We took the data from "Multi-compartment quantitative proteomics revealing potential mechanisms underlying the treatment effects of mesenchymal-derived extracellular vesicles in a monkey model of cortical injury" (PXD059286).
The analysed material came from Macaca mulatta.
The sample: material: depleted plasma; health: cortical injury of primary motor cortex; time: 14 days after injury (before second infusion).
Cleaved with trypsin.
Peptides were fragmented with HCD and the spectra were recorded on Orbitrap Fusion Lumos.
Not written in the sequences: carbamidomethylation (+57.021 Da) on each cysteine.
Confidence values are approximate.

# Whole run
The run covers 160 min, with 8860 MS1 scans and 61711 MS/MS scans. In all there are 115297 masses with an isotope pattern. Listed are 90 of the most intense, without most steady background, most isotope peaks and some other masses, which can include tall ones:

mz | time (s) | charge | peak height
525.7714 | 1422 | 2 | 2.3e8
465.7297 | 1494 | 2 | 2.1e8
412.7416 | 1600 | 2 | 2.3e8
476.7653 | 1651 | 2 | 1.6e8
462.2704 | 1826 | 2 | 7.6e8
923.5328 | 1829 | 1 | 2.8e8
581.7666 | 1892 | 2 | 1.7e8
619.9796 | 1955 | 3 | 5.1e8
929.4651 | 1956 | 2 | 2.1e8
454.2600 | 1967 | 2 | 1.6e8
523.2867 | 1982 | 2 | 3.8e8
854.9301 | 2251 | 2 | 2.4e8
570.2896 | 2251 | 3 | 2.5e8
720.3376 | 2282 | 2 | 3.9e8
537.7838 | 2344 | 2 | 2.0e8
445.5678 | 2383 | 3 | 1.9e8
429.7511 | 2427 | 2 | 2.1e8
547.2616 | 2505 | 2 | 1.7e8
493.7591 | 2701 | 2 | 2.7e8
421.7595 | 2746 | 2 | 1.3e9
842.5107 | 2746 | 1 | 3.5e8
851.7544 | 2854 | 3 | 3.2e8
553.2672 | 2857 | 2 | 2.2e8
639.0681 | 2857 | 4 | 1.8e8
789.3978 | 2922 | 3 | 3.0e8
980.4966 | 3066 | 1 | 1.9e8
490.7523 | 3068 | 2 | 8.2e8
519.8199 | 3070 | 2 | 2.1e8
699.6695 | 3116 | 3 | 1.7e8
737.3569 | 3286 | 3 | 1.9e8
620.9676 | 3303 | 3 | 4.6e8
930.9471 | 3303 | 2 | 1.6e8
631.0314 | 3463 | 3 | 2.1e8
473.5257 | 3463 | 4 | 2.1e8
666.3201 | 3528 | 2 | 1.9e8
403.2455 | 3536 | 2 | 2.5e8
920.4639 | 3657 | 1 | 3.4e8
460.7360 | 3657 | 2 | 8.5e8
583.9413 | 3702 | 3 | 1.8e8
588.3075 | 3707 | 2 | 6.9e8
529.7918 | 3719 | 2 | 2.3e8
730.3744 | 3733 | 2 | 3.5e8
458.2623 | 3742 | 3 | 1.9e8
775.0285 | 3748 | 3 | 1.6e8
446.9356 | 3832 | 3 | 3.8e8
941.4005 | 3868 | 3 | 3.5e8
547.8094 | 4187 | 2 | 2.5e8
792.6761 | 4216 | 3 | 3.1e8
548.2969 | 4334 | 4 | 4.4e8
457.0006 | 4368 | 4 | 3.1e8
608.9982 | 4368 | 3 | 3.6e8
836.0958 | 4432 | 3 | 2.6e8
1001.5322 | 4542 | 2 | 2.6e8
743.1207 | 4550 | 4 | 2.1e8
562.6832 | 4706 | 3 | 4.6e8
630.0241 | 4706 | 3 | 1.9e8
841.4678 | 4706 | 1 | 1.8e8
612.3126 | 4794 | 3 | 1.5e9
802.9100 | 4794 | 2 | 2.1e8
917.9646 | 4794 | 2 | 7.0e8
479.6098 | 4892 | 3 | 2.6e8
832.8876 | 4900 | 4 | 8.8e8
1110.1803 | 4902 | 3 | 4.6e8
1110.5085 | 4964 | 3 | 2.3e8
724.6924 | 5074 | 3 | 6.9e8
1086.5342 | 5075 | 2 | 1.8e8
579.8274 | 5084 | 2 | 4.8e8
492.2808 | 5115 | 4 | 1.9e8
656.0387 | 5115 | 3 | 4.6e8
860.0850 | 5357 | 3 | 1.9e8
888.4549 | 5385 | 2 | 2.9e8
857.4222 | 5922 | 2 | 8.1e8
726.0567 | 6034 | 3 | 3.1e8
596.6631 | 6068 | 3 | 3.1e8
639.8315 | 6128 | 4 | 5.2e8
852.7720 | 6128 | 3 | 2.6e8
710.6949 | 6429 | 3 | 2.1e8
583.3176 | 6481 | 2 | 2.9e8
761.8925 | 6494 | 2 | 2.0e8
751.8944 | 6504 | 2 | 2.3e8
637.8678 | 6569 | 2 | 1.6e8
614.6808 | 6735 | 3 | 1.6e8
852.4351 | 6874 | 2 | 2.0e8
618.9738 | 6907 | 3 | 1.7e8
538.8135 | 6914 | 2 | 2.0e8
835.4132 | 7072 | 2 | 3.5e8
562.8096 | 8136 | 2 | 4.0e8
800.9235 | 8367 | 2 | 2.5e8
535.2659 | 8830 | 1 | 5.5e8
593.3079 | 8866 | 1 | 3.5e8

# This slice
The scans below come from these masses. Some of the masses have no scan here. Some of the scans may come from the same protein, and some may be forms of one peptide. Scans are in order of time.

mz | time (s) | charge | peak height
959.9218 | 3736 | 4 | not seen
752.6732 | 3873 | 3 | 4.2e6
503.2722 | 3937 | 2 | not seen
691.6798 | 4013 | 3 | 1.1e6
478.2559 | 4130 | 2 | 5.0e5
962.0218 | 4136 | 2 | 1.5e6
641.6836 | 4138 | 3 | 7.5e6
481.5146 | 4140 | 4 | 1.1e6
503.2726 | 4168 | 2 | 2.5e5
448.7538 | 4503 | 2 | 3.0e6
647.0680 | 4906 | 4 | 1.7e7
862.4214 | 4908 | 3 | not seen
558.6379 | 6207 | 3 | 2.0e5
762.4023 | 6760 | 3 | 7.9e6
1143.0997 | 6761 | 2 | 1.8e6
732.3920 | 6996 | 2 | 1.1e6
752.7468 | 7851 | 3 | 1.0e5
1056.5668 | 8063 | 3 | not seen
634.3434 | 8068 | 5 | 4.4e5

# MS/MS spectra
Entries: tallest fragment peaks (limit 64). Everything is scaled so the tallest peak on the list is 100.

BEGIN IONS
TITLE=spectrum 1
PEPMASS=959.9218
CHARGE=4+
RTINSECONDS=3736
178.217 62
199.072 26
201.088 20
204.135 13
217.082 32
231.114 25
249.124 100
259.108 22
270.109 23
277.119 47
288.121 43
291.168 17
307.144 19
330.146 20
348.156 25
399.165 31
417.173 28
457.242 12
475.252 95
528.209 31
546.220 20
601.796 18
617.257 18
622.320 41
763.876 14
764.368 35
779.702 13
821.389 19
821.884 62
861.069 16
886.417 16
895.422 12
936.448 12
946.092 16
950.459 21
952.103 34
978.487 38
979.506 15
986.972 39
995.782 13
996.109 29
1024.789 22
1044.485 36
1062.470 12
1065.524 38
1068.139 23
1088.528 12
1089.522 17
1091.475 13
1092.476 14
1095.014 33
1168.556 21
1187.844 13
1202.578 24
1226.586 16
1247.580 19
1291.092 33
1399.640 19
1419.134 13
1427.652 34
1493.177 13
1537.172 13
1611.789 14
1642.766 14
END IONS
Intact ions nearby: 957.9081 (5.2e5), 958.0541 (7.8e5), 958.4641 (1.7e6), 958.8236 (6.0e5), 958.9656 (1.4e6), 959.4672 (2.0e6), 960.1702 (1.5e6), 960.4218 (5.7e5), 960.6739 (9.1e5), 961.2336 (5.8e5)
Peak identities:
  199.072 internal SE-H2O
  201.088 internal EA
  204.135 y2
  217.082 internal SE
  249.124 a2
  259.108 b2-H2O
  270.109 internal ASE-H2O
  277.119 b2
  288.121 internal ASE
  291.168 y3
  330.146 b3-H2O
  348.156 b3
  417.173 b4-H2O
  457.242 y5-H2O
  475.252 y5
  546.220 b5-H2O
  601.796 y12++
  617.257 b6-H2O
  622.320 y6
  936.448 y18++
  978.487 y10
  986.972 y19++
  996.109 y29+++
  1065.524 y11
  1068.139 y31+++
  1202.578 y12
  1537.172 y30++
Best match: EFASEAESM(ox)GSDSGTFTNTKETSSHHSGVAEFPSSGK, low

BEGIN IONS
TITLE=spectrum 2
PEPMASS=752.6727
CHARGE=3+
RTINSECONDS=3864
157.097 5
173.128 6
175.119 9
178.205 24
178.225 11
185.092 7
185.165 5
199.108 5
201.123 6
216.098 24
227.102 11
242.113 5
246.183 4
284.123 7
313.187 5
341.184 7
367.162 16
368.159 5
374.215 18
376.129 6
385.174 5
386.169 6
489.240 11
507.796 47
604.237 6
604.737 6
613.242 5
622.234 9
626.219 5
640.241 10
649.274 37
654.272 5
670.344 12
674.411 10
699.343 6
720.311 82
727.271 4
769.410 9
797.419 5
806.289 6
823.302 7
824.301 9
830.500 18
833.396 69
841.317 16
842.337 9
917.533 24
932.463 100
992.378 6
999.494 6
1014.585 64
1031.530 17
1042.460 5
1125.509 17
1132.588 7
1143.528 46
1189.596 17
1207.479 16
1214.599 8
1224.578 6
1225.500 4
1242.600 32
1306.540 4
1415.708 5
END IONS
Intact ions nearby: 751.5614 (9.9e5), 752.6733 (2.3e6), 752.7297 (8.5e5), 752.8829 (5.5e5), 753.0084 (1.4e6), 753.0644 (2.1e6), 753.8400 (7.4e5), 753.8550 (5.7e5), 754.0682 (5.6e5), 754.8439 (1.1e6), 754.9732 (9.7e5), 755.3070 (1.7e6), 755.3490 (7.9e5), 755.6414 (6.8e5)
Peak identities:
  175.119 y1
  199.108 internal PE-CO
  216.098 b2
  227.102 internal PE
  284.123 internal PEG
  374.215 y3
  376.129 b3
  385.174 internal PEGT
  489.240 y4
  622.234 b5-H2O
  640.241 b5
  649.274 y5
  699.343 y13-H2O++
  720.311 y6
  727.271 b6
  823.302 b7-H2O
  833.396 y7
  841.317 b7
  932.463 y8
  1031.530 y9
  1132.588 y10
  1189.596 y11
  1207.479 b11-H2O
  1306.540 b12-H2O
  1415.708 y13
Best match: SQCTYSNPEGTVVLACDQAR, high
From: Carboxypeptidase N subunit 2 (CPN2, F7B749)
Likely co-fragmented peptide: VTTVASHTSDSGVPSGVTEVVVK, charge 3, m/z 752.73; its peaks: b2 201.123, y2 246.183, y6 674.411, b8 797.419, y8 830.500, y9 917.533, y10 1014.585, b12 1143.528, b13 1242.600

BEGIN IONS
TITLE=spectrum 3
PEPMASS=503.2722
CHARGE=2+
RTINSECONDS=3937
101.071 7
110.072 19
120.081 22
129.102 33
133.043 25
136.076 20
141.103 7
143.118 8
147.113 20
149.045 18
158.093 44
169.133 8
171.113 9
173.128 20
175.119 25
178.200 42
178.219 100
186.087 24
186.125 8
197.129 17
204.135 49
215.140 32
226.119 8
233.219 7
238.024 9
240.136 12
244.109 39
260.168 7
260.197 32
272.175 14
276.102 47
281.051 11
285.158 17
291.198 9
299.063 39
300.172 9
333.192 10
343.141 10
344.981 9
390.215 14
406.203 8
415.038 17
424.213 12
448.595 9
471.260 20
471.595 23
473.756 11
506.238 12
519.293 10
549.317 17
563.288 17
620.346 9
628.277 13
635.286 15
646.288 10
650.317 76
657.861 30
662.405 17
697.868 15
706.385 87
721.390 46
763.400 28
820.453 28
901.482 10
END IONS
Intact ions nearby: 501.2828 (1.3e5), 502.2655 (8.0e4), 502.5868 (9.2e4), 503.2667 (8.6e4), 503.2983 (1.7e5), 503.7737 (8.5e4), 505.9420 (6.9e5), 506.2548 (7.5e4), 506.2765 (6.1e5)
Peak identities:
  129.102 y1-H2O
  147.113 y1
  158.093 a2
  186.087 b2
  186.125 y2-H2O
  204.135 y2
  285.158 b3
  406.203 y3
  519.293 y4
  620.346 y5
  721.390 y6
  820.453 y7
Best match: NAVTTLW(ox)GK, medium
From: Hemoglobin subunit beta (HBB, P02026) (or a close relative), if the peptide is right

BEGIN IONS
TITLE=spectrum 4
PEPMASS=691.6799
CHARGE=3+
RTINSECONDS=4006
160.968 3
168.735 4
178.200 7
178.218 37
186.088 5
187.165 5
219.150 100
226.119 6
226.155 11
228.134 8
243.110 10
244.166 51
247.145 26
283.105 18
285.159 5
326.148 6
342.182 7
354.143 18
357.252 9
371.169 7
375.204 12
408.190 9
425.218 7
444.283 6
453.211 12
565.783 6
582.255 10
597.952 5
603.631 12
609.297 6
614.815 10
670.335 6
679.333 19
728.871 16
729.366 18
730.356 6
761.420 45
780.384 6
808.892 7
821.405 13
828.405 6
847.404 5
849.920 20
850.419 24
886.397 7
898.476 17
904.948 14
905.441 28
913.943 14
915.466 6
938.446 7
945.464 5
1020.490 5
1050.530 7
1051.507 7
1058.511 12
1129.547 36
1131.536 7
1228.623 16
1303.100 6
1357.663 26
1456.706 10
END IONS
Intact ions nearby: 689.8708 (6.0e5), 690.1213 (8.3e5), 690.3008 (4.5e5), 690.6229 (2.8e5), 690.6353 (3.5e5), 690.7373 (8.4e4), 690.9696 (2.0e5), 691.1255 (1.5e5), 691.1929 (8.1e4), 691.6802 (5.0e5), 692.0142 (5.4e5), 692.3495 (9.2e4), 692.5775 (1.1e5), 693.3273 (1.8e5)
Peak identities:
  219.150 a2
  226.155 y2-H2O
  244.166 y2
  247.145 b2
  285.159 internal VQG
  357.252 y3
  375.204 b3
  821.405 y15++
  849.920 y16++
  850.419 y16++ isotope
  904.948 y17-H2O++
  905.441 y17-NH3++
  913.943 y17++
Best match: FVQGNSIEVACHPGYGLPK, fairly high
From: Complement factor H-related 3-like protein (W5QVR7)

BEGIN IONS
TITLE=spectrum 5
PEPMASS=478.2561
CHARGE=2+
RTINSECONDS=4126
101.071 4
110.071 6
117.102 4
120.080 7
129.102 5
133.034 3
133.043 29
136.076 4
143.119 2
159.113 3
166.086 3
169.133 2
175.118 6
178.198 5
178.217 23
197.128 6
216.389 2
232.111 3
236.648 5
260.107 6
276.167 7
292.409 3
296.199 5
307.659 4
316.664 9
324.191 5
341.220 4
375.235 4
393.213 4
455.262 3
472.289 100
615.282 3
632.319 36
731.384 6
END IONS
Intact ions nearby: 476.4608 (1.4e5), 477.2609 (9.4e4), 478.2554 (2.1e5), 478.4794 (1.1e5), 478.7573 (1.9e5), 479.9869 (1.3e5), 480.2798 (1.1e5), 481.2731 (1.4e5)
Peak identities:
  101.071 Q immonium
  133.043 C(cam) immonium
  175.118 y1
  197.128 a2
  232.111 internal VC-CO
  236.648 y4++
  260.107 internal VC
  276.167 y2
  296.199 a3
  307.659 y5-H2O++
  316.664 y5++
  324.191 b3
  375.235 y3
  455.262 y4-NH3
  472.289 y4
  632.319 y5
  731.384 y6
Best match: (pyro)-QLVCPVTR, high
From: Carboxypeptidase N subunit 2 (CPN2, F7B749)

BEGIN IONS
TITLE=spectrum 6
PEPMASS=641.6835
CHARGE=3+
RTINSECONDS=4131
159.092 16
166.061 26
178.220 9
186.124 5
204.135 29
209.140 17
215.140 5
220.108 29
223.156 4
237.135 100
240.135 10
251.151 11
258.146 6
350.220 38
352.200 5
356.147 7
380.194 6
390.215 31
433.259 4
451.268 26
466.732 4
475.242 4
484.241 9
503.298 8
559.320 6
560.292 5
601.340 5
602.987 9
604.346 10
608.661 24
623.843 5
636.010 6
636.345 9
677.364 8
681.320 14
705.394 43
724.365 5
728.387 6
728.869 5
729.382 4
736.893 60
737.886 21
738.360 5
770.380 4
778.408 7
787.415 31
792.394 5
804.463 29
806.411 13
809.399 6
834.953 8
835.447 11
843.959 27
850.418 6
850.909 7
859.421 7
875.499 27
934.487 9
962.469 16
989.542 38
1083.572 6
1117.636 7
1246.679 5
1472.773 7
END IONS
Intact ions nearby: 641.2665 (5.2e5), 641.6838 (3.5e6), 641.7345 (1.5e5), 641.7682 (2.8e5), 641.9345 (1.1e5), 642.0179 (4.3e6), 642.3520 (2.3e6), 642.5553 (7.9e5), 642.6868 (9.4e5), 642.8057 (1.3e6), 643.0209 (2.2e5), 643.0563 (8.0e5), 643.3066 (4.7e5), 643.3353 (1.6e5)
Peak identities:
  159.092 W immonium
  186.124 y2-H2O
  204.135 y2
  209.140 a2
  215.140 internal LT
  223.156 internal HL-CO
  237.135 b2
  240.135 internal EK-H2O
  251.151 internal HL
  258.146 internal EK
  350.220 b3
  352.200 internal HLT
  356.147 internal PEE
  390.215 y3
  433.259 b4-H2O
  451.268 b4
  484.241 internal PEEK
  503.298 y4
  559.320 y10++
  560.292 b10++
  604.346 y5
  608.661 y16+++
  623.843 y11++
  636.010 p-NH3+++
  636.345 p-NH3+++ isotope
  677.364 b6
  705.394 y6
  736.893 y13++
  778.408 y14-H2O++
  787.415 y14++
  804.463 y7
  806.411 b7
  834.953 y15-H2O++
  835.447 y15-NH3++
  843.959 y15++
  875.499 y8
  989.542 y9
  1117.636 y10
  1246.679 y11
  1472.773 y13
Best match: VHLTPEEKNAVTTLWGK, high
From: Hemoglobin subunit beta (HBB, P02026) (or a close relative)

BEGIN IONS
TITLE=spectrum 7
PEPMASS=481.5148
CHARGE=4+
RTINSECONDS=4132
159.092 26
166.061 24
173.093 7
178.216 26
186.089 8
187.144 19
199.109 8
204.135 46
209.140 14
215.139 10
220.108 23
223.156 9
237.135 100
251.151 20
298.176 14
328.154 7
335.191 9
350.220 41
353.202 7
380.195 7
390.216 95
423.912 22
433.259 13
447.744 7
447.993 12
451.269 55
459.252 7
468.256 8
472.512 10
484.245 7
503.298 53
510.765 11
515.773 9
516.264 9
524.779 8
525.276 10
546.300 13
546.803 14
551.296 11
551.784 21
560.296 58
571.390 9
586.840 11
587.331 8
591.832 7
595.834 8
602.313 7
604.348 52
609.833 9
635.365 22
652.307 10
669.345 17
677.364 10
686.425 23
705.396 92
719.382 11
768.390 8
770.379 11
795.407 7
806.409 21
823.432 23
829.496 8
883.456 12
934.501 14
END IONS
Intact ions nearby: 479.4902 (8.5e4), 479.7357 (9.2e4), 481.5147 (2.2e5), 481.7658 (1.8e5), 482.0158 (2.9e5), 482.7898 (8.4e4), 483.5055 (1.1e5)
Same neutral mass as scan 6, at another charge and at about the same time. Shared peaks include that scan's b6, b7, b10++, y2, y3, y4, y5 and y6.
Peak identities:
  159.092 W immonium
  186.089 internal NA
  187.144 internal LT-CO
  199.109 internal TP
  204.135 y2
  209.140 a2
  215.139 internal LT
  223.156 internal HL-CO
  237.135 b2
  251.151 internal HL
  328.154 internal TPE
  350.220 b3
  353.202 y6++
  390.216 y3
  433.259 b4-H2O
  451.269 b4
  459.252 y12+++
  484.245 internal PEEK
  503.298 y4
  515.773 b9-H2O++
  516.264 b9-NH3++
  524.779 b9++
  525.276 y14+++
  551.296 b10-H2O++
  551.784 b10-NH3++
  560.296 b10++
  604.348 y5
  609.833 b11++
  677.364 b6
  705.396 y6
  806.409 b7
  934.501 b8
Best match: VHLTPEEKNAVTTLWGK, high
From: Hemoglobin subunit beta (HBB, P02026) (or a close relative)

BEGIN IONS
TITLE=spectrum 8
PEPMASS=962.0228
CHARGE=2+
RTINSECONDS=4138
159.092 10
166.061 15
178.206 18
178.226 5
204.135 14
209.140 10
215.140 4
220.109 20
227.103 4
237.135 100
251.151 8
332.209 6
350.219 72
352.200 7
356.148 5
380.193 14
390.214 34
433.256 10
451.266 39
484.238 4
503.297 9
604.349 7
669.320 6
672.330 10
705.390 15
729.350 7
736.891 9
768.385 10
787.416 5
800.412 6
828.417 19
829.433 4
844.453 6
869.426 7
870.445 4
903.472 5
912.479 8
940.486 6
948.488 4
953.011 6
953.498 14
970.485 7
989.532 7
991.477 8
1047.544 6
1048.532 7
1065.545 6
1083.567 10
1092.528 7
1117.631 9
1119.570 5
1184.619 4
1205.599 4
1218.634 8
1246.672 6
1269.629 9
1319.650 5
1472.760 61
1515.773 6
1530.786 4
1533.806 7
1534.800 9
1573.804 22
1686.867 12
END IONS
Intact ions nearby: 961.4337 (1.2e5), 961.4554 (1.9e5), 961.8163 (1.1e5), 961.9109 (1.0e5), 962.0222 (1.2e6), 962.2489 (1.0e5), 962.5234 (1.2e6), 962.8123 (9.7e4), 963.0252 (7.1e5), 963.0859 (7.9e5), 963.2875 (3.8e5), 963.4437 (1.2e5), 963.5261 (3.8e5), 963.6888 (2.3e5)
The same neutral mass as scan 7, in a different charge state and at about the same time. Shared peaks include that scan's b2, b3, b4, y2, y3, y4, y5 and y6.
Peak identities:
  159.092 W immonium
  204.135 y2
  209.140 a2
  215.140 internal LT
  227.103 internal PE
  237.135 b2
  251.151 internal HL
  332.209 b3-H2O
  350.219 b3
  390.214 y3
  433.256 b4-H2O
  451.266 b4
  484.238 internal PEEK
  503.297 y4
  604.349 y5
  669.320 internal PEEKNA
  705.390 y6
  736.891 y13++
  787.416 y14++
  903.472 y16-H2O++
  912.479 y16++
  953.011 p-H2O++
  953.498 p-NH3++
  989.532 y9
  1048.532 b9
  1117.631 y10
  1119.570 b10
  1218.634 b11
  1246.672 y11
  1472.760 y13
  1533.806 b14
  1534.800 b14 isotope
  1573.804 y14
Best match: VHLTPEEKNAVTTLWGK, high
From: Hemoglobin subunit beta (HBB, P02026) (or a close relative)

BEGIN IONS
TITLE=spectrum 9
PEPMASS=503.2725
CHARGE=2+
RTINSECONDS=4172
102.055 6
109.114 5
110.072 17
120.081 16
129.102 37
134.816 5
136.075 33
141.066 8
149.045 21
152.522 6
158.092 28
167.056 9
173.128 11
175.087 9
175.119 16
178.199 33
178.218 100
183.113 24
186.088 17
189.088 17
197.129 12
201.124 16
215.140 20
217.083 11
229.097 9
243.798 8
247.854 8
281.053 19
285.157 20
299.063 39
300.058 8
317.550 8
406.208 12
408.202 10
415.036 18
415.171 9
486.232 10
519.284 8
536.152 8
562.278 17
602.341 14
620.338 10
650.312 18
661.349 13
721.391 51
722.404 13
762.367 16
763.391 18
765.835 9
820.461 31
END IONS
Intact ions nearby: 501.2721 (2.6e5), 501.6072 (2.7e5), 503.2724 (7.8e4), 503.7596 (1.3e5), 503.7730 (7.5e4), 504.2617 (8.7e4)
Peak identities:
  129.102 y1-H2O
  158.092 a2
  186.088 b2
  285.157 b3
  406.208 y3
  519.284 y4
  602.341 y5-H2O
  620.338 y5
  721.391 y6
  820.461 y7
Best match: NAVTTLW(ox)GK, medium
From: Hemoglobin subunit beta (HBB, P02026) (or a close relative), if the peptide is right

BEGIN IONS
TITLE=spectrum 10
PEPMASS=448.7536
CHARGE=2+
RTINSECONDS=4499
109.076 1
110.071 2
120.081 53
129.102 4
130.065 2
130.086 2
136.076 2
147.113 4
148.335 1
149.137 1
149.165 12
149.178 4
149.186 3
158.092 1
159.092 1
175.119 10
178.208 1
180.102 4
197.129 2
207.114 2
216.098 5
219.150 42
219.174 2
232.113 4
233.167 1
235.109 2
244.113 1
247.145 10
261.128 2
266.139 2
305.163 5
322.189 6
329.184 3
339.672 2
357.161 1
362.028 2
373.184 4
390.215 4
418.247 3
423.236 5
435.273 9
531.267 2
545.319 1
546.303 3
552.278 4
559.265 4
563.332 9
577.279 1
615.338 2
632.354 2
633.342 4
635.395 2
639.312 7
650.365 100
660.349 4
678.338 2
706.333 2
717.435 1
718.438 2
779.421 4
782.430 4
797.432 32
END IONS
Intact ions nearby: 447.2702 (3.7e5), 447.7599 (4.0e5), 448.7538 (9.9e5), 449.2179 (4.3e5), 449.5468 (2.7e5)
Peak identities:
  120.081 F immonium
  158.092 y1-NH3
  175.119 y1
  207.114 internal FS-CO
  216.098 internal SQ
  219.150 a2
  235.109 internal FS
  247.145 b2
  305.163 y2-NH3
  322.189 y2
  329.184 internal SQL
  390.215 y6-H2O++
  418.247 y3-NH3
  435.273 y3
  545.319 y4-H2O
  546.303 y4-NH3
  563.332 y4
  632.354 y5-H2O
  633.342 y5-NH3
  650.365 y5
  779.421 y6-H2O
  797.432 y6
Best match: VFSQLFR, high
From: Carboxypeptidase N subunit 2 (CPN2, F7B749)

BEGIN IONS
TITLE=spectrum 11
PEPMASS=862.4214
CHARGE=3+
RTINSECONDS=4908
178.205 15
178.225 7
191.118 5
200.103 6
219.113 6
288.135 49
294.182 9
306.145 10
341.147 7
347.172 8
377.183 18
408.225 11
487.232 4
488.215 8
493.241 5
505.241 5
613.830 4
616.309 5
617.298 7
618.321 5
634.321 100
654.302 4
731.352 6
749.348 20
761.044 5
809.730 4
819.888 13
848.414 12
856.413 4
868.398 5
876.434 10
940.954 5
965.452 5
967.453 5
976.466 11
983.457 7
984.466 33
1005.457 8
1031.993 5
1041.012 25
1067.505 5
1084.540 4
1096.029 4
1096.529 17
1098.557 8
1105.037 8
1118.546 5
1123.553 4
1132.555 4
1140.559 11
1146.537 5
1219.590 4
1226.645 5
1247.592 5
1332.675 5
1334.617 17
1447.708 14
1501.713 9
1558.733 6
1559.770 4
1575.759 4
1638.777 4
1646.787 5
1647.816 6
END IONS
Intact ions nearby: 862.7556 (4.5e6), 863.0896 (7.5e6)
Peak identities:
  191.118 internal FA-CO
  200.103 internal AQ
  219.113 internal FA
  288.135 b3-H2O
  294.182 y2
  306.145 b3
  341.147 internal PEN
  347.172 internal FAQ
  377.183 b4
  408.225 y3
  487.232 b5-H2O
  488.215 b5-NH3
  493.241 y8++
  505.241 b5
  613.830 y10++
  616.309 y5-H2O
  617.298 y5-NH3
  618.321 b6
  634.321 y5
  749.348 y6
  809.730 y20+++
  819.888 y13++
  848.414 y7
  856.413 p-H2O+++
  876.434 y14++
  940.954 y15++
  967.453 y8-H2O
  976.466 b17++
  984.466 y16++
  1031.993 y17-H2O++
  1041.012 y17++
  1067.505 b10-NH3
  1084.540 b10
  1096.029 y18-H2O++
  1096.529 y18-NH3++
  1098.557 y9
  1105.037 y18++
  1140.559 y19++
  1146.537 b20++
  1226.645 y10
  1501.713 y12
  1638.777 y13
Best match: GTFAQLSELHCDKLHVDPENFK, high
From: Hemoglobin subunit beta (HBB, P02026) (or a close relative)

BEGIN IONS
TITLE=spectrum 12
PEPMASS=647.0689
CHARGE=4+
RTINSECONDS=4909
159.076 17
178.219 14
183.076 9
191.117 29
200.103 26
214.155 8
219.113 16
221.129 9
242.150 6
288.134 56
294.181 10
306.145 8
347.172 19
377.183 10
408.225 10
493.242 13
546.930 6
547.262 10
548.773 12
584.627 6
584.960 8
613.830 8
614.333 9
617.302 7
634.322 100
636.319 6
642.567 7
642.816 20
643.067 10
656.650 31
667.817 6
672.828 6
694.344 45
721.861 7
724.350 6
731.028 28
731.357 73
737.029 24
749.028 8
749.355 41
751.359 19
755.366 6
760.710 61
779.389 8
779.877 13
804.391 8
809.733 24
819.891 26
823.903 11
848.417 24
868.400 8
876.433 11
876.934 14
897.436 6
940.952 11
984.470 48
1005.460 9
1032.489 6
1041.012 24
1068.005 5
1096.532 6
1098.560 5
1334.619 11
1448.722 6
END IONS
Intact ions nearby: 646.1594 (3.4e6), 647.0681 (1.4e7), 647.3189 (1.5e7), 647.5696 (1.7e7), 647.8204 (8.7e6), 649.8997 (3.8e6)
The same neutral mass as scan 11, in a different charge state and at about the same time. The peaks in common include scan 11's y9, y10++, y13++, y14++, y15++, y16++, y17++ and y20+++.
Peak identities:
  159.076 b2
  191.117 internal FA-CO
  200.103 internal AQ
  214.155 internal QL-CO
  219.113 internal FA
  242.150 internal QL
  288.134 b3-H2O
  294.181 y2
  306.145 b3
  347.172 internal FAQ
  377.183 b4
  408.225 y3
  493.242 y8++
  546.930 y13+++
  547.262 y13+++ isotope
  584.627 y14+++
  584.960 y14+++ isotope
  613.830 y10++
  614.333 y10++ isotope
  634.322 y5
  642.567 p-H2O++++
  642.816 p-NH3++++
  643.067 p-NH3++++ isotope
  656.650 y16+++
  694.344 y17+++
  737.029 y18+++
  749.355 y6
  751.359 y12++
  760.710 y19+++
  809.733 y20+++
  819.891 y13++
  848.417 y7
  876.433 y14++
  876.934 y14++ isotope
  940.952 y15++
  984.470 y16++
  1041.012 y17++
  1096.532 y18-NH3++
  1098.560 y9
Best match: GTFAQLSELHCDKLHVDPENFK, high
From: Hemoglobin subunit beta (HBB, P02026) (or a close relative)

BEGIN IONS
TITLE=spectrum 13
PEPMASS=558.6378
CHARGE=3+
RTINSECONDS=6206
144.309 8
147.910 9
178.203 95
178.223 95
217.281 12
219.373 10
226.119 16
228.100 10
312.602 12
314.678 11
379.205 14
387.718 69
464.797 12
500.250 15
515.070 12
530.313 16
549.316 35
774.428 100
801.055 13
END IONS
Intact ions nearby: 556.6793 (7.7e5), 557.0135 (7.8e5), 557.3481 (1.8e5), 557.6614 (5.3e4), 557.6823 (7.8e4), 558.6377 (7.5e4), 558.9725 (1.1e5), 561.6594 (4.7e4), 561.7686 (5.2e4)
Peak identities:
  226.119 internal PQ
  379.205 y7-NH3++
  387.718 y7++
  500.250 b5
  549.316 y5
  774.428 y7
Best match: LSNNALSSLPQGVFAR, low
From: Carboxypeptidase N subunit 2 (CPN2, F7B749), if the peptide is right

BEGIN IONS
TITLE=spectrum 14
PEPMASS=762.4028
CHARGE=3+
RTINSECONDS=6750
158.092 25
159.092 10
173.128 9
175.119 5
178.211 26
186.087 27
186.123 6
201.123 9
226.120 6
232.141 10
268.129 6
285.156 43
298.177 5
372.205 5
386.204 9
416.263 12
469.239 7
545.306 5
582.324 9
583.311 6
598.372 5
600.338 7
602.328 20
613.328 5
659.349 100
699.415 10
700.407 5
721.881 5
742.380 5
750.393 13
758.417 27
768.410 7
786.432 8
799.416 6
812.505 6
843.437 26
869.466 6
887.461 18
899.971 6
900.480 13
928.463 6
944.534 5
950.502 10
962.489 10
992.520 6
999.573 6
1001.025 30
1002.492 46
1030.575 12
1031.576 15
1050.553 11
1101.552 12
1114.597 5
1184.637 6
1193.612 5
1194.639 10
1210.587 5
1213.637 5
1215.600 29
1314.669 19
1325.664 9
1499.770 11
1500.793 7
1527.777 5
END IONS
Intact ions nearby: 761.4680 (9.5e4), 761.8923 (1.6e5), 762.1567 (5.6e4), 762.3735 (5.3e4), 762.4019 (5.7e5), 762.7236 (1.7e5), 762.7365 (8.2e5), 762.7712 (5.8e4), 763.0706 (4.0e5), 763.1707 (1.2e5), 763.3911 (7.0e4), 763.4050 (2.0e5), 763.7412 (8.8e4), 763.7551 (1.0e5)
Peak identities:
  158.092 a2
  159.092 W immonium
  173.128 internal VT-CO
  175.119 y1
  186.087 b2
  186.123 internal GK
  201.123 internal VT
  232.141 y2
  268.129 b3-NH3
  285.156 b3
  372.205 internal WGK
  386.204 b4
  416.263 y4
  469.239 b5-H2O
  545.306 y5
  582.324 b6-H2O
  583.311 b6-NH3
  600.338 b6
  602.328 y6
  659.349 y7
  721.881 y14++
  750.393 y15++
  758.417 y8
  768.410 b7-H2O
  843.437 b8
  887.461 y9
  899.971 y17++
  900.480 y17++ isotope
  950.502 y18++
  962.489 b19-NH3++
  992.520 y19-NH3++
  1001.025 y19++
  1002.492 y10
  1050.553 y20++
  1101.552 y11
  1184.637 b11
  1215.600 y12
  1314.669 y13
  1499.770 y15
  1527.777 b14
Best match: NAVTTLWGKVNVDEVGGEALGR, high
From: Hemoglobin subunit beta (HBB, P02026) (or a close relative)

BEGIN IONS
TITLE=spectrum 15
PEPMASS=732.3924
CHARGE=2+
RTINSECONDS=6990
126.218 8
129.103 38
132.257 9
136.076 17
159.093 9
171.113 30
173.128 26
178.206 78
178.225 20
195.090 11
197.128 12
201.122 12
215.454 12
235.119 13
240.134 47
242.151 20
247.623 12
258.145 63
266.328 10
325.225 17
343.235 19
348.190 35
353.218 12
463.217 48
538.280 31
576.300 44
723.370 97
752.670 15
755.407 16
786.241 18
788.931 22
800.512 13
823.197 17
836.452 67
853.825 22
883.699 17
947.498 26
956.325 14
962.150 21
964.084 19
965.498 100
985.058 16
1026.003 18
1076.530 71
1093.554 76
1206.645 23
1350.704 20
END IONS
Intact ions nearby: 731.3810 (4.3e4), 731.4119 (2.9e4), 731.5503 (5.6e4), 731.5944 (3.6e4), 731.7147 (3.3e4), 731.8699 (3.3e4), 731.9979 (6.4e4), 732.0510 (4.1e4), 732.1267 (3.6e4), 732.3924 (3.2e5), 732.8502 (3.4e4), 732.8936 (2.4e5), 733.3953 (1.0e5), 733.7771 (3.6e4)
Peak identities:
  129.103 y1-H2O
  171.113 b2
  173.128 internal SL-CO
  201.122 internal SL
  240.134 b3-H2O
  242.151 internal LQ
  258.145 b3
  348.190 y3
  353.218 b4-H2O
  463.217 y4
  538.280 y9-H2O++
  576.300 y5
  723.370 y6
  836.452 y7
  947.498 y8-H2O
  965.498 y8
  1076.530 y9-NH3
  1093.554 y9
  1206.645 y10
  1350.704 y12
Best match: LGSLQELFLDSNK, high
From: Carboxypeptidase N subunit 2 (CPN2, F7B749)

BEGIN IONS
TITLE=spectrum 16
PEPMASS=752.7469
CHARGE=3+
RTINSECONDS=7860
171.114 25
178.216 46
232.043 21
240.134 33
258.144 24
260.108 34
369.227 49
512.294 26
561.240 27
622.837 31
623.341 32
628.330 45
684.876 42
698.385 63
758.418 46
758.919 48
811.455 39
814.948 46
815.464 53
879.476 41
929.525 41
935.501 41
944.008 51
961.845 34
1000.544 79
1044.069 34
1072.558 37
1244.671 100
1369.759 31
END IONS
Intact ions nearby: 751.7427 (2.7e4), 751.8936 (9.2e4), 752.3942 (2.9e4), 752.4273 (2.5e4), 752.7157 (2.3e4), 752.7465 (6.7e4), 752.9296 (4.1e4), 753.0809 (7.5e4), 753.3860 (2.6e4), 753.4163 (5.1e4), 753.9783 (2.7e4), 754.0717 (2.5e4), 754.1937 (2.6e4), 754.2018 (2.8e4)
Peak identities:
  171.114 b2
  240.134 b3-H2O
  258.144 b3
  369.227 y3
  628.330 b6
  684.876 y12++
  698.385 y6
  758.418 y13++
  758.919 y13++ isotope
  811.455 y7
  814.948 y14++
  879.476 y15++
  935.501 b17-H2O++
Best match: LGSLQELFLDSNKISELPPR, fairly high
From: Carboxypeptidase N subunit 2 (CPN2, F7B749)

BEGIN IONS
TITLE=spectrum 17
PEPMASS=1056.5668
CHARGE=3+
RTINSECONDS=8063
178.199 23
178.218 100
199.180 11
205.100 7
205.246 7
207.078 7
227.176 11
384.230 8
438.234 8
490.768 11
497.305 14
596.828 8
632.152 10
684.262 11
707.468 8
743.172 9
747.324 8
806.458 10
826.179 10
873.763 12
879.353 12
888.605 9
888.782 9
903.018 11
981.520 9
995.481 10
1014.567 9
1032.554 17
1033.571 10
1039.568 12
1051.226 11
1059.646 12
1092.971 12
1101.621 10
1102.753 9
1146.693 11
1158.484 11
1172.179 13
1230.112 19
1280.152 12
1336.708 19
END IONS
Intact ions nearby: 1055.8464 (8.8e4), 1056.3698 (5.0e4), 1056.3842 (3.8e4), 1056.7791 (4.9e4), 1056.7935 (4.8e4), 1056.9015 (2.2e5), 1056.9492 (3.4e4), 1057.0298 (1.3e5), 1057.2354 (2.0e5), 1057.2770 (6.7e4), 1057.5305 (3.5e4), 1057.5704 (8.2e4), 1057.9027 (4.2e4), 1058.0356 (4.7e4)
Peak identities:
  199.180 a2
  227.176 b2
  438.234 y3
  497.305 b5
  1032.554 y9
  1230.112 y21++
Best match: LLGNVLVCVLAHHFGKEFTPQVQAAYQK, low
From: Hemoglobin subunit beta (HBB, P02026) (or a close relative), if the peptide is right

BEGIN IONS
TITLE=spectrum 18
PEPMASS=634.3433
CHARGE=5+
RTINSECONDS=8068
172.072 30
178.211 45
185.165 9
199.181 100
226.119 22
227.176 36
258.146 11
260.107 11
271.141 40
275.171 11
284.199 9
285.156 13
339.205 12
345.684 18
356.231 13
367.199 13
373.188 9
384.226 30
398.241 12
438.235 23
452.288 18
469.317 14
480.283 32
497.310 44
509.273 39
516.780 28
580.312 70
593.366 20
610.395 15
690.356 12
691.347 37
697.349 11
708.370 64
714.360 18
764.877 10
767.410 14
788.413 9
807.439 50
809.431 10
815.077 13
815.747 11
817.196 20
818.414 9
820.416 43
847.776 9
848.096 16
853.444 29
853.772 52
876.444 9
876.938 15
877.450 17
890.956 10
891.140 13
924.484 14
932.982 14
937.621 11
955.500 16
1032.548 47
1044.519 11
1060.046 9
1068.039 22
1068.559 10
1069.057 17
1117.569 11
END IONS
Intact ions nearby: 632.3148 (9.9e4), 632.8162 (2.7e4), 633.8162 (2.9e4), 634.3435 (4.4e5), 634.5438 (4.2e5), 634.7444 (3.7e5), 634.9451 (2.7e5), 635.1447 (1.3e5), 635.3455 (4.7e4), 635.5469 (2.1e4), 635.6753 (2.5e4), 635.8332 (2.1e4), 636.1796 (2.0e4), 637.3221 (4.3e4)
Peak identities:
  172.072 internal GN
  199.181 a2
  226.119 internal PQ
  227.176 b2
  258.146 y2-NH3
  260.107 internal VC
  271.141 internal GNV
  275.171 y2
  284.199 b3
  285.156 internal LGN
  384.226 internal LGNV
  398.241 b4
  438.235 y3
  469.317 a5
  480.283 b5-NH3
  497.310 b5
  509.273 y4
  516.780 y9++
  580.312 y5
  593.366 b6-NH3
  610.395 b6
  691.347 y6-NH3
  708.370 y6
  807.439 y7
  820.416 y21+++
  853.444 y22+++
  853.772 y22+++ isotope
  891.140 y23+++
  1032.548 y9
Best match: LLGNVLVCVLAHHFGKEFTPQVQAAYQK, fairly high
From: Hemoglobin subunit beta (HBB, P02026) (or a close relative)

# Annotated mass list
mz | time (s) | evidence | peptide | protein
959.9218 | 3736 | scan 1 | EFASEAESM(ox)GSDSGTFTNTKETSSHHSGVAEFPSSGK (only a guess) | -
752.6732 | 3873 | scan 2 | SQCTYSNPEGTVVLACDQAR | CPN2
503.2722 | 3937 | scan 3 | NAVTTLW(ox)GK (uncertain) | HBB (or a close relative), if the peptide is right
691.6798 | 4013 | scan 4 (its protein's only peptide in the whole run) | FVQGNSIEVACHPGYGLPK | Complement factor H-related 3-like protein (W5QVR7) (rests on one peptide)
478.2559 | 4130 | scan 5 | (pyro)-QLVCPVTR | CPN2
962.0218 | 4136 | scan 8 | VHLTPEEKNAVTTLWGK | HBB (or a close relative)
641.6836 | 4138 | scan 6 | VHLTPEEKNAVTTLWGK | HBB (or a close relative)
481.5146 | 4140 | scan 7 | VHLTPEEKNAVTTLWGK | HBB (or a close relative)
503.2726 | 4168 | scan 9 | NAVTTLW(ox)GK (uncertain) | HBB (or a close relative), if the peptide is right
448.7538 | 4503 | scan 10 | VFSQLFR | CPN2
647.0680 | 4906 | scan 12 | GTFAQLSELHCDKLHVDPENFK | HBB (or a close relative)
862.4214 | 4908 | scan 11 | GTFAQLSELHCDKLHVDPENFK | HBB (or a close relative)
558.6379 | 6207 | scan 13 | LSNNALSSLPQGVFAR (uncertain) | CPN2, if the peptide is right
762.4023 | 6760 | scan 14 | NAVTTLWGKVNVDEVGGEALGR | HBB (or a close relative)
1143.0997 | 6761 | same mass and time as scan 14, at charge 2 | NAVTTLWGKVNVDEVGGEALGR | HBB (or a close relative)
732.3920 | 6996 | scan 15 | LGSLQELFLDSNK | CPN2
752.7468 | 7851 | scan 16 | LGSLQELFLDSNKISELPPR | CPN2
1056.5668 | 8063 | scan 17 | LLGNVLVCVLAHHFGKEFTPQVQAAYQK (uncertain) | HBB (or a close relative), if the peptide is right
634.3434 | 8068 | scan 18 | LLGNVLVCVLAHHFGKEFTPQVQAAYQK | HBB (or a close relative)

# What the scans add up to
- Scans 2, 5, 10, 15 and 16: 5 peptides of Carboxypeptidase N subunit 2 (CPN2, F7B749). These scans cover residues 216-242, 442-449 and 479-498 of its 545 residues. Scan 13 may belong here too.
- Scans 6, 7, 8, 11, 12, 14 and 18: 4 peptides of Hemoglobin subunit beta (HBB, P02026). These scans cover residues 1-30 and 83-132 of its 146 residues. Scans 3, 9 and 17 may belong here too.